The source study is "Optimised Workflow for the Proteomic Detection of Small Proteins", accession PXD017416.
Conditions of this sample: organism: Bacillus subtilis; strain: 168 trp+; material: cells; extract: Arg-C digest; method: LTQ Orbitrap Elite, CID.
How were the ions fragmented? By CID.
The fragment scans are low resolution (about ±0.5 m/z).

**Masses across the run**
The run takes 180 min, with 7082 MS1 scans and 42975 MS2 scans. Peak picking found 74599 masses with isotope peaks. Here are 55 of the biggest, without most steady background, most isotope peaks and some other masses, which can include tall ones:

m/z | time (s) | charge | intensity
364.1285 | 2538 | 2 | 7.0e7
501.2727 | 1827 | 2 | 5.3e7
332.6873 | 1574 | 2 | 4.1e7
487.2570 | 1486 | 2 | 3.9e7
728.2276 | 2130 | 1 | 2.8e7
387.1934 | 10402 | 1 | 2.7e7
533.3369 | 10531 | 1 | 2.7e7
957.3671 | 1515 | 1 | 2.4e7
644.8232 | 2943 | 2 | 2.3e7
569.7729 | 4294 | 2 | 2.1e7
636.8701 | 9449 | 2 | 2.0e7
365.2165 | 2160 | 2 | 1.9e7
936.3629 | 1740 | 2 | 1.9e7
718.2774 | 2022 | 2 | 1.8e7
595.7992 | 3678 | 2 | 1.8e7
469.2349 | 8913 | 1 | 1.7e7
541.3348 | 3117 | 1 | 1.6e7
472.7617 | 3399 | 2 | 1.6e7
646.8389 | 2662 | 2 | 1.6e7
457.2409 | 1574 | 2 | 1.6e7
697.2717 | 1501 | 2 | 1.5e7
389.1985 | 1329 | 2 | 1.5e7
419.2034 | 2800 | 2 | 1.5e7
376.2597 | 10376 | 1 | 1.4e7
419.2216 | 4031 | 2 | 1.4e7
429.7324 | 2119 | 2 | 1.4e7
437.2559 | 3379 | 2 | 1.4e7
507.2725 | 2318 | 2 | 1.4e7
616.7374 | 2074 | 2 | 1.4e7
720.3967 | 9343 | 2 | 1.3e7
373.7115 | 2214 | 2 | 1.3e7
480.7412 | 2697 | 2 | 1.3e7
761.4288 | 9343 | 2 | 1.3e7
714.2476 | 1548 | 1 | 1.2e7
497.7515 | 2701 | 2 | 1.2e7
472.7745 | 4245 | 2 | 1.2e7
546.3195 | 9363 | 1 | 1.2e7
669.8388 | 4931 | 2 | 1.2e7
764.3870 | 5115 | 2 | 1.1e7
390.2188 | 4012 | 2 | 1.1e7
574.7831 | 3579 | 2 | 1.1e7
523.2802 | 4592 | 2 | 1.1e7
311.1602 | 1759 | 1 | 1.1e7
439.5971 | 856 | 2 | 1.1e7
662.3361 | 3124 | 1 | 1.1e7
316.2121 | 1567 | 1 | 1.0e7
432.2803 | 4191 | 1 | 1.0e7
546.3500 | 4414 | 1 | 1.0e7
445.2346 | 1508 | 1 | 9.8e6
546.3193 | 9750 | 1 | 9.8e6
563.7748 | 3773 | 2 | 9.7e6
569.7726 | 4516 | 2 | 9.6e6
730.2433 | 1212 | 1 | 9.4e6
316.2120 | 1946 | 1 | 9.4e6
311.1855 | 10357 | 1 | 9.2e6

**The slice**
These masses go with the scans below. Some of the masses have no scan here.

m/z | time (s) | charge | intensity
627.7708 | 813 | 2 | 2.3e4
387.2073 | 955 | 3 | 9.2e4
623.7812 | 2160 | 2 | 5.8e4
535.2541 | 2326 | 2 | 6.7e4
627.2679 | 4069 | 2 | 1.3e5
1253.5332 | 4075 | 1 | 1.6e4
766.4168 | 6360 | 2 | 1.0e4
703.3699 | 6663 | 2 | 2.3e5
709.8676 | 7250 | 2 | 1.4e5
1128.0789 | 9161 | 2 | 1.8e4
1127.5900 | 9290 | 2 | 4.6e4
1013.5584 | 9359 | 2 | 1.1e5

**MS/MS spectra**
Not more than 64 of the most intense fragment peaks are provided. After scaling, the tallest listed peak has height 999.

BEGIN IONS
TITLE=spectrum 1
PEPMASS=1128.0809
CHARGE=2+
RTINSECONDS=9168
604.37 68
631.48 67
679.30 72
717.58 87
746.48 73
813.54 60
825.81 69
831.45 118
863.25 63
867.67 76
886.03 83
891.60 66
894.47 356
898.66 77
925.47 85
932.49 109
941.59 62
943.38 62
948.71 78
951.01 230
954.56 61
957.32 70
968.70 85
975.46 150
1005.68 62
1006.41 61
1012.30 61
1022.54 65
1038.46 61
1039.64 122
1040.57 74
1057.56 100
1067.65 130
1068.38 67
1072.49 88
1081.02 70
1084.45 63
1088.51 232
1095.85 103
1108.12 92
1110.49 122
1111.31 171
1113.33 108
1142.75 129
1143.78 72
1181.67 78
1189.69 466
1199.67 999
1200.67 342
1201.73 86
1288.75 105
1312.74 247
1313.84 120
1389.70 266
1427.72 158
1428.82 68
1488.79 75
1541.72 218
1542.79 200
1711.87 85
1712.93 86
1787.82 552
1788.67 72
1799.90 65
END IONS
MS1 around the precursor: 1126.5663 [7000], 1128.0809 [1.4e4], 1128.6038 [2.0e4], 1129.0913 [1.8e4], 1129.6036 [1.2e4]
Interpretation: LNNNSGIN(+0.98)N(+0.98)IGPLTNLTQLDK
Chance of being right: 0.65
Other contenders: LNNN(+0.98)SGINN(+0.98)IGPLTNLTQLDK, 0.10; LN(+0.98)NNSGINN(+0.98)IGPLTNLTQLDK, 0.10; LNN(+0.98)NSGINN(+0.98)IGPLTNLTQLDK, 0.10
The site of the modification is ambiguous.
Fragment ions for the first candidate: [(1199.67, "y(11)"), (1200.67, "y(11) 13C"), (1312.74, "y(12)"), (1542.79, "y(14)"), (1427.72, "y(13)"), (1142.75, "y(10)"), (1313.84, "y(12) 13C"), (831.45, "y(7)"), (932.49, "y(8)"), (717.58, "y(6)"), (1712.93, "y(16)"), (925.47, "b(9)-18"), (1181.67, "y(11)-18"), (1143.78, "y(10) 13C"), (1428.82, "y(13) 13C"), (604.37, "y(5)"), (891.60, "y(17)-18(2+)"), (1799.90, "y(17)"), (943.38, "b(9)"), (1038.46, "b(10)-18"), (813.54, "y(7)-18")]

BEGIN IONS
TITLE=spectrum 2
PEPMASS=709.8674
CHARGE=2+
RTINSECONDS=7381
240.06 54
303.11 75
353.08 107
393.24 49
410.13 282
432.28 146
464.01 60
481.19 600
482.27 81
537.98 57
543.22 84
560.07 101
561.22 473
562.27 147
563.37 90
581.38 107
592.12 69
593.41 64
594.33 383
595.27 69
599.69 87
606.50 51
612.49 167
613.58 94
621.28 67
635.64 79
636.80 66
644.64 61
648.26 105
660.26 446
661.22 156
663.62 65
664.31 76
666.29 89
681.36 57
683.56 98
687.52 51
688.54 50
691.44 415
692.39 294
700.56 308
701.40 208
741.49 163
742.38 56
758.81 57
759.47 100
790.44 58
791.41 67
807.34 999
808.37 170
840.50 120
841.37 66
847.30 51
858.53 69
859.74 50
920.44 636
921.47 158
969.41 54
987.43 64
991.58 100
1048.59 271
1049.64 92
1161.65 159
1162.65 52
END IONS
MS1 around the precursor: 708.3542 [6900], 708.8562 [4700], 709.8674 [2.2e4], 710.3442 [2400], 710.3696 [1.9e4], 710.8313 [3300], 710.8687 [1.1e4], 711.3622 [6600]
Interpretation: EQLGALFVEEQR
Chance of being right: 0.99
Other contenders: n/a
Fragment ions: [(807.34, "y(6)"), (920.44, "y(7)"), (481.19, "b(5)-18"), (561.22, "y(4)"), (660.26, "y(5)"), (594.33, "b(6)-18"), (700.56, "prec-18(2+)"), (410.13, "b(4)-18"), (1048.59, "y(9)"), (808.37, "y(6) 13C"), (612.49, "b(6)"), (741.49, "b(7)-18"), (1161.65, "y(10)"), (921.47, "y(7) 13C"), (661.22, "y(5) 13C"), (562.27, "y(4) 13C"), (432.28, "y(3)"), (840.50, "b(8)-18"), (353.08, "b(3)-18"), (581.38, "y(10)(2+)"), (759.47, "b(7)"), (991.58, "y(8)"), (1049.64, "y(9) 13C"), (543.22, "y(4)-18"), (303.11, "y(2)"), (858.53, "b(8)"), (987.43, "b(9)"), (790.44, "y(6)-17"), (240.06, "b(2)-18"), (969.41, "b(9)-18"), (1162.65, "y(10) 13C")]

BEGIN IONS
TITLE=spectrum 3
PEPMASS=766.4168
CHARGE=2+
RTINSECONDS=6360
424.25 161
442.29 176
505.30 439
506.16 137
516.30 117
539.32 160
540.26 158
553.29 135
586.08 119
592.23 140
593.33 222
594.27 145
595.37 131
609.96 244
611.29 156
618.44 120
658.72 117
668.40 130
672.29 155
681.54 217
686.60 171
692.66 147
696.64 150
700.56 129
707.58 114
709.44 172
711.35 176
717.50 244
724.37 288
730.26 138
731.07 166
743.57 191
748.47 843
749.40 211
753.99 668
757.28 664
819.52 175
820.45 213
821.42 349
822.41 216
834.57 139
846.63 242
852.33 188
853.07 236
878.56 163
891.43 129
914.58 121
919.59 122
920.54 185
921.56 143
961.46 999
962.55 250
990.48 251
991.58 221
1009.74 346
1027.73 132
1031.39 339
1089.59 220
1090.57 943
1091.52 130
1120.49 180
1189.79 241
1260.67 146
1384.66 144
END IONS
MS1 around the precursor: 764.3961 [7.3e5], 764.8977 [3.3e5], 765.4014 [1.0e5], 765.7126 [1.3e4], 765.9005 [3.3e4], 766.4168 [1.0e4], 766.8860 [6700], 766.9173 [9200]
Interpretation: LGTAVQ(+0.98)DEVITSLGK
Chance of being right: 0.99
Other contenders: n/a
Fragment ions: [(961.46, "y(9)"), (1090.57, "y(10)"), (757.28, "prec-18(2+)"), (505.30, "y(5)"), (962.55, "y(9) 13C"), (717.50, "y(7)"), (846.63, "y(8)"), (1189.79, "y(11)"), (681.54, "y(13)(2+)"), (442.29, "b(5)"), (424.25, "b(5)-18"), (1260.67, "y(12)"), (506.16, "y(5) 13C"), (553.29, "b(6)-18"), (1027.73, "b(10)"), (1091.52, "y(10) 13C"), (668.40, "b(7)-18"), (914.58, "b(9)"), (618.44, "y(6)")]

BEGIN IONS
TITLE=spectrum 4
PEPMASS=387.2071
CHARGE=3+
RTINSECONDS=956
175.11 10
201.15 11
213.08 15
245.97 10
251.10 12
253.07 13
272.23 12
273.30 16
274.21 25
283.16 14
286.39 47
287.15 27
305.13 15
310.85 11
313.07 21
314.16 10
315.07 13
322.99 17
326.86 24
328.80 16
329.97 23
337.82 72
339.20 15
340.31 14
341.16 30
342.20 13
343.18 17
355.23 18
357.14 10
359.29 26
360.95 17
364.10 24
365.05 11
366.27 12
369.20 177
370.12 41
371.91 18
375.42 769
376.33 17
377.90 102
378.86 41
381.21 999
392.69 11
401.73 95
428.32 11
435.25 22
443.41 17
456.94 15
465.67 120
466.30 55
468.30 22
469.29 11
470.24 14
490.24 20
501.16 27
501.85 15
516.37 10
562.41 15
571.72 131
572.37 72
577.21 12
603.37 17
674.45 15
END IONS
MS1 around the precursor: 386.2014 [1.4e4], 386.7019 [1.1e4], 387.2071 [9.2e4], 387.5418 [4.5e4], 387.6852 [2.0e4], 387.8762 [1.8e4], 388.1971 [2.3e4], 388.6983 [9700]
Interpretation: QTGAKPSDTVR
Chance of being right: 0.99
Other contenders: n/a
Fragment ions: [(381.21, "prec-18(3+)"), (375.42, "y(3)"), (465.67, "y(9)(2+)"), (401.73, "y(7)(2+)"), (337.82, "y(6)(2+)"), (341.16, "b(4)-17"), (274.21, "y(2)"), (468.30, "b(5)-18"), (376.33, "y(3) 13C")]

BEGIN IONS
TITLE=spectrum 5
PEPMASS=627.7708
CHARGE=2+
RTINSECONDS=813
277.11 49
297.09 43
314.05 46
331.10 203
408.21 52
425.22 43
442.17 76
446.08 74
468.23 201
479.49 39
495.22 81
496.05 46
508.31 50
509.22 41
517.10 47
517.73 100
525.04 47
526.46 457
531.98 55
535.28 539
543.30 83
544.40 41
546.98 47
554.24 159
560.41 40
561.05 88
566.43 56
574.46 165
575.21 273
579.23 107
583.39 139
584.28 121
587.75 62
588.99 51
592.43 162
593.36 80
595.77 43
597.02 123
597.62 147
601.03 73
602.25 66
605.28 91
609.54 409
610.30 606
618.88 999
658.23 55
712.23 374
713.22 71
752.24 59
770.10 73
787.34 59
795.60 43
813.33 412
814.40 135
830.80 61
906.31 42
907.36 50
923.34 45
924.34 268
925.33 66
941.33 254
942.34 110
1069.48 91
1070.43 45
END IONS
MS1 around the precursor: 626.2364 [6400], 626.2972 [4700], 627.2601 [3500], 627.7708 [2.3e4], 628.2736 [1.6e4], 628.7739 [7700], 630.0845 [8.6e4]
Interpretation: ANQQTDEHPGSA
Chance of being right: 0.99
Other contenders: n/a
Fragment ions: [(618.88, "prec-18(2+)"), (535.28, "y(10)(2+)"), (813.33, "y(8)"), (712.23, "y(7)"), (924.34, "b(8)"), (941.33, "y(9)"), (331.10, "y(4)"), (468.23, "y(5)"), (592.43, "y(11)(2+)"), (583.39, "b(11)(2+) or y(11)-18(2+)"), (814.40, "y(8) 13C"), (942.34, "y(9) 13C"), (579.23, "y(6)-18"), (1069.48, "y(10)"), (543.30, "b(5)"), (442.17, "b(4)"), (713.22, "y(7) 13C"), (925.33, "b(8) 13C"), (787.34, "b(7)"), (658.23, "b(6)"), (907.36, "b(8)-17"), (923.34, "y(9)-18"), (1070.43, "y(10) 13C"), (297.09, "b(3)-17"), (425.22, "b(4)-17"), (906.31, "b(8)-18")]

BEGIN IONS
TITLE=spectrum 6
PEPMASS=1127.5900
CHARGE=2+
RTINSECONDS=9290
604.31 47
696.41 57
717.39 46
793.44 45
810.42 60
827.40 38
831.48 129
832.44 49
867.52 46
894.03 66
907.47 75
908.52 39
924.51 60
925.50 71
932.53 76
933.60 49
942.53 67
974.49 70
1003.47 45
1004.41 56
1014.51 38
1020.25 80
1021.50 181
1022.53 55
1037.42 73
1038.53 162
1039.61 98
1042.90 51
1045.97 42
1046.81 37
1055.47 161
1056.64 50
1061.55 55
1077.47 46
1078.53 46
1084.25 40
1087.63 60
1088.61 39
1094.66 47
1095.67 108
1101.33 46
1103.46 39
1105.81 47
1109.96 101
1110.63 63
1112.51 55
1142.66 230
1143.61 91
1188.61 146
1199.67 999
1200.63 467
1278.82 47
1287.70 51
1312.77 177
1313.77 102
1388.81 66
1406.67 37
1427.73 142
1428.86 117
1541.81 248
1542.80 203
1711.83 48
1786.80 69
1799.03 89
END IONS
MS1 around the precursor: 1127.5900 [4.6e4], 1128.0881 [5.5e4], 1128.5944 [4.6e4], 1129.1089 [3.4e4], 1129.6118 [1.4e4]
Interpretation: LNNNSGINN(+0.98)IGPLTNLTQLDK
Chance of being right: 0.98
Other contenders: n/a
Fragment ions: [(1199.67, "y(11)"), (1200.63, "y(11) 13C"), (1541.81, "y(14)"), (1142.66, "y(10)"), (1542.80, "y(14) 13C"), (1312.77, "y(12)"), (1038.53, "b(10)-17"), (1055.47, "b(10)"), (1427.73, "y(13)"), (831.48, "y(7)"), (1428.86, "y(13) 13C"), (1095.67, "b(11)-17"), (1313.77, "y(12) 13C"), (1039.61, "b(10)-17 13C"), (1143.61, "y(10) 13C"), (1799.03, "y(17)"), (932.53, "y(8)"), (1037.42, "b(10)-18"), (925.50, "b(9)-17"), (942.53, "b(9)"), (810.42, "b(8)-17"), (924.51, "b(9)-18"), (696.41, "b(7)-17"), (1112.51, "b(11)"), (1056.64, "b(10) 13C"), (933.60, "y(8) 13C"), (832.44, "y(7) 13C"), (604.31, "y(5)"), (1094.66, "b(11)-18"), (717.39, "y(6)"), (827.40, "b(8)"), (1406.67, "b(14)-17")]

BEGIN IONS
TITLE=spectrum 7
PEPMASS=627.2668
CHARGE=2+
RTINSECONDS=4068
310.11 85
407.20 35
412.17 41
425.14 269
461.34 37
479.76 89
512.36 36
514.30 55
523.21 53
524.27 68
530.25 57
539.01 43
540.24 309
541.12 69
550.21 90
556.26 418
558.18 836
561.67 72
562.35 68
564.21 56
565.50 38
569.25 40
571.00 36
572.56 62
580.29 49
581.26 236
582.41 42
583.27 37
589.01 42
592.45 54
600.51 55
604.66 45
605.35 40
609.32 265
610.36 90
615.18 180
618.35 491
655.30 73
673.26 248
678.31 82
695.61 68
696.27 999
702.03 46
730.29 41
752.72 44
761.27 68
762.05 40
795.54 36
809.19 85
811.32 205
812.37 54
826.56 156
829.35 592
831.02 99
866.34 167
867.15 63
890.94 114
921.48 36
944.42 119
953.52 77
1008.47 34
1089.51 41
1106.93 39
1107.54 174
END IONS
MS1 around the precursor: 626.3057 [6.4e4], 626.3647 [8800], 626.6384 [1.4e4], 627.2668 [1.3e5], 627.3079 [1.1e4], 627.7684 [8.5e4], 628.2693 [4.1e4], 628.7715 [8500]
Interpretation: GDQSGIDGVDYQ
Chance of being right: 0.99
Other contenders: n/a
Fragment ions: [(696.27, "y(6)"), (558.18, "b(6)"), (829.35, "b(9)"), (618.35, "prec-18(2+)"), (540.24, "b(6)-18"), (425.14, "y(3)"), (673.26, "b(7)"), (581.26, "y(5)"), (811.32, "b(9)-18"), (1107.54, "b(11)"), (866.34, "y(8)"), (944.42, "b(10)"), (310.11, "y(2)"), (678.31, "y(6)-18"), (953.52, "y(9)"), (655.30, "b(7)-18"), (524.27, "y(4)"), (867.15, "y(8) 13C"), (530.25, "a(6)"), (564.21, "y(5)-17"), (582.41, "y(5) 13C"), (1089.51, "b(11)-18"), (730.29, "b(8)"), (407.20, "y(3)-18")]

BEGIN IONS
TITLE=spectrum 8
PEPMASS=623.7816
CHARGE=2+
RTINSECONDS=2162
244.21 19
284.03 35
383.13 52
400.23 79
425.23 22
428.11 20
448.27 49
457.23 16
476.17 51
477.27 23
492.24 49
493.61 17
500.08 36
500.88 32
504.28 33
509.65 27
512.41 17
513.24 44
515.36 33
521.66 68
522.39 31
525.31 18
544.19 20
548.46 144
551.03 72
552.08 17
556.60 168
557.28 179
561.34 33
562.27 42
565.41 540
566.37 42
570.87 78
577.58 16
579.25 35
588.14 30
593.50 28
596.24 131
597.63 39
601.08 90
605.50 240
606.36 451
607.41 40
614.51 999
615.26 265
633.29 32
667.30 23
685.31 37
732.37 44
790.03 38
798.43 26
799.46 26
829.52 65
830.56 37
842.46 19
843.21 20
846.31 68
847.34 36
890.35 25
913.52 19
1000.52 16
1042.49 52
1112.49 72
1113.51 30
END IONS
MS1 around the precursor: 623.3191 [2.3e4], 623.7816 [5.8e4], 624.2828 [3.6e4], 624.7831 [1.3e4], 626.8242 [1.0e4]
Interpretation: QVEASVANNEAD
Chance of being right: 0.99
Other contenders: n/a
Fragment ions: [(596.24, "b(6)-18"), (400.23, "a(4)"), (1042.49, "b(10)"), (448.27, "y(4)"), (732.37, "y(7)"), (562.27, "y(5)"), (685.31, "b(7)"), (515.36, "b(5)"), (633.29, "y(6)"), (799.46, "b(8)"), (890.35, "y(9)"), (667.30, "b(7)-18"), (544.19, "y(5)-18"), (913.52, "b(9)")]

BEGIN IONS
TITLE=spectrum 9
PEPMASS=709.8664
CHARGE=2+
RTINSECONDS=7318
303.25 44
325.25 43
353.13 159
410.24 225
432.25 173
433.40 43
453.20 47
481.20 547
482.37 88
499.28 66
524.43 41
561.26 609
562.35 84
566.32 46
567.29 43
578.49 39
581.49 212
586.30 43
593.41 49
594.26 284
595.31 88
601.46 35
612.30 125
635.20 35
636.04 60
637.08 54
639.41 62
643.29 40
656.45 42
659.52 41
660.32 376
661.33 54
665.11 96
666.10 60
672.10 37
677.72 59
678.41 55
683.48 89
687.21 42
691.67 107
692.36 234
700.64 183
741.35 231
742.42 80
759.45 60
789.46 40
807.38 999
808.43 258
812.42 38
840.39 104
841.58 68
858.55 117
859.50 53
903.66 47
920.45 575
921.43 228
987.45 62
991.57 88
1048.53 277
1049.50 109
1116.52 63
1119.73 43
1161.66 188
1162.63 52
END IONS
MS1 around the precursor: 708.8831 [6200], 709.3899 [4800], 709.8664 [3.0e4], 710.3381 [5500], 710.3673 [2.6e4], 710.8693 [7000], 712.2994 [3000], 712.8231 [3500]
Same precursor as scan 2. Recurring here: that scan's y(4), y(5), y(6), y(7), y(8), y(9), y(10) and y(10)(2+).
Interpretation: EQLGALFVEEQR
Chance of being right: 0.99
Other contenders: n/a
Fragment ions: [(807.38, "y(6)"), (561.26, "y(4)"), (920.45, "y(7)"), (481.20, "b(5)-18"), (660.32, "y(5)"), (594.26, "b(6)-18"), (1048.53, "y(9)"), (808.43, "y(6) 13C"), (741.35, "b(7)-18"), (921.43, "y(7) 13C"), (410.24, "b(4)-18"), (581.49, "y(10)(2+)"), (1161.66, "y(10)"), (432.25, "y(3)"), (353.13, "b(3)-18"), (612.30, "b(6)"), (858.55, "b(8)"), (1049.50, "y(9) 13C"), (840.39, "b(8)-18"), (482.37, "b(5)-18 13C"), (991.57, "y(8)"), (562.35, "y(4) 13C"), (499.28, "b(5)"), (1116.52, "b(10)"), (987.45, "b(9)"), (759.45, "b(7)"), (661.33, "y(5) 13C"), (859.50, "b(8) 13C"), (1162.63, "y(10) 13C"), (303.25, "y(2)"), (433.40, "y(3) 13C"), (789.46, "y(6)-18"), (643.29, "y(5)-17")]

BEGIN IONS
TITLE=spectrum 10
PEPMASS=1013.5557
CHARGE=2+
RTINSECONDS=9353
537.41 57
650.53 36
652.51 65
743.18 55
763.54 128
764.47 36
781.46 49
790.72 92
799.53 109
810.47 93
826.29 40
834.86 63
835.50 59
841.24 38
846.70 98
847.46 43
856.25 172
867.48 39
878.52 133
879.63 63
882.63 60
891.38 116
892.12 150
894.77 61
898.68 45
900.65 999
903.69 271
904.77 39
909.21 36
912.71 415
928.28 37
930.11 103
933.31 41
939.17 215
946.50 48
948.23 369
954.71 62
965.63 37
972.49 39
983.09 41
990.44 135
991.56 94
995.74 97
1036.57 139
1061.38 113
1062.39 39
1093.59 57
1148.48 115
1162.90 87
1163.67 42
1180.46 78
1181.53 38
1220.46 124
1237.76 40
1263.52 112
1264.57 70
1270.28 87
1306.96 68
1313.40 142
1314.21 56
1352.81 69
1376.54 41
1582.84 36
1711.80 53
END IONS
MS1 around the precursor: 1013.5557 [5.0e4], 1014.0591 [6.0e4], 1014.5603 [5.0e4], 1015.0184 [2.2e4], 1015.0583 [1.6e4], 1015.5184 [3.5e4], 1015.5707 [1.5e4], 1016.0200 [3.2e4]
Interpretation: IIPVKVLDSAGSGDTEQIAL
Chance of being right: 0.99
Other contenders: n/a
Fragment ions: [(900.65, "y(18)(2+)"), (912.71, "b(18)(2+)"), (948.23, "b(19)(2+) or y(19)-18(2+)"), (1036.57, "b(10)"), (990.44, "y(10)"), (878.52, "b(8)"), (763.54, "b(7)"), (891.38, "y(18)-18(2+)"), (1148.48, "y(12)"), (1061.38, "y(11)"), (1263.52, "y(13)"), (991.56, "y(10) 13C"), (1264.57, "y(13) 13C"), (1352.81, "b(14)"), (879.63, "b(8) 13C"), (1093.59, "b(11)"), (1376.54, "y(14)"), (933.31, "y(9)"), (1237.76, "b(13)"), (1062.39, "y(11) 13C"), (972.49, "y(10)-18"), (965.63, "b(9)"), (1582.84, "b(16)"), (650.53, "b(6)"), (764.47, "b(7) 13C")]

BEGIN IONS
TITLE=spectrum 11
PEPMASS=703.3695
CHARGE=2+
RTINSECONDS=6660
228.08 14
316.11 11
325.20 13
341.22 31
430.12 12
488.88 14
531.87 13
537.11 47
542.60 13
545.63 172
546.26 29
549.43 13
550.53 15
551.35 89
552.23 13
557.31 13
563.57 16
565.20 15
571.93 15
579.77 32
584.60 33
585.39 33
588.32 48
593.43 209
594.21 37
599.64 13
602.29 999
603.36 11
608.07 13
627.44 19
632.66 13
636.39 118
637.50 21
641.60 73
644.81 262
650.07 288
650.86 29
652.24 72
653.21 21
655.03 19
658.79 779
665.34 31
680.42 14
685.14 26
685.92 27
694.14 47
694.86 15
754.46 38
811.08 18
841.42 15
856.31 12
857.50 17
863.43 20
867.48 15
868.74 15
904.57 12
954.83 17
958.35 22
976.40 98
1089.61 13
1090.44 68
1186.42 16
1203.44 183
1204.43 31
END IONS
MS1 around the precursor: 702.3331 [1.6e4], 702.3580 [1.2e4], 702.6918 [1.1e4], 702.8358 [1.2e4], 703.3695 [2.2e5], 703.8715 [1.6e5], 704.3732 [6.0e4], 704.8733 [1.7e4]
Interpretation: TGYKDSPNLNLIA
Chance of being right: 0.99
Other contenders: n/a
Fragment ions: [(602.29, "b(11)(2+)"), (658.79, "b(12)(2+)"), (593.43, "b(11)-18(2+)"), (1203.44, "b(11)"), (545.63, "b(10)(2+)"), (976.40, "b(9)"), (652.24, "b(6)"), (1090.44, "b(10)"), (537.11, "a(5)"), (754.46, "y(7)"), (1204.43, "b(11) 13C"), (958.35, "b(9)-18"), (653.21, "b(6) 13C"), (863.43, "b(8)")]

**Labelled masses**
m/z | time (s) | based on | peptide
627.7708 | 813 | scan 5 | ANQQTDEHPGSA
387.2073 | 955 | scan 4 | QTGAKPSDTVR
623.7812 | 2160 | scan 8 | QVEASVANNEAD
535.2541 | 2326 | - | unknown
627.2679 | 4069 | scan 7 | GDQSGIDGVDYQ
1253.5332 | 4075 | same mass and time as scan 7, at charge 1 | GDQSGIDGVDYQ
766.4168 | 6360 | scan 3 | LGTAVQ(+0.98)DEVITSLGK
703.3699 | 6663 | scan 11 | TGYKDSPNLNLIA
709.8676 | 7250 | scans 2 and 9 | EQLGALFVEEQR
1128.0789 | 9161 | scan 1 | LNNNSGIN(+0.98)N(+0.98)IGPLTNLTQLDK (site uncertain)
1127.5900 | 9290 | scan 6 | LNNNSGINN(+0.98)IGPLTNLTQLDK
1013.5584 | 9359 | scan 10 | IIPVKVLDSAGSGDTEQIAL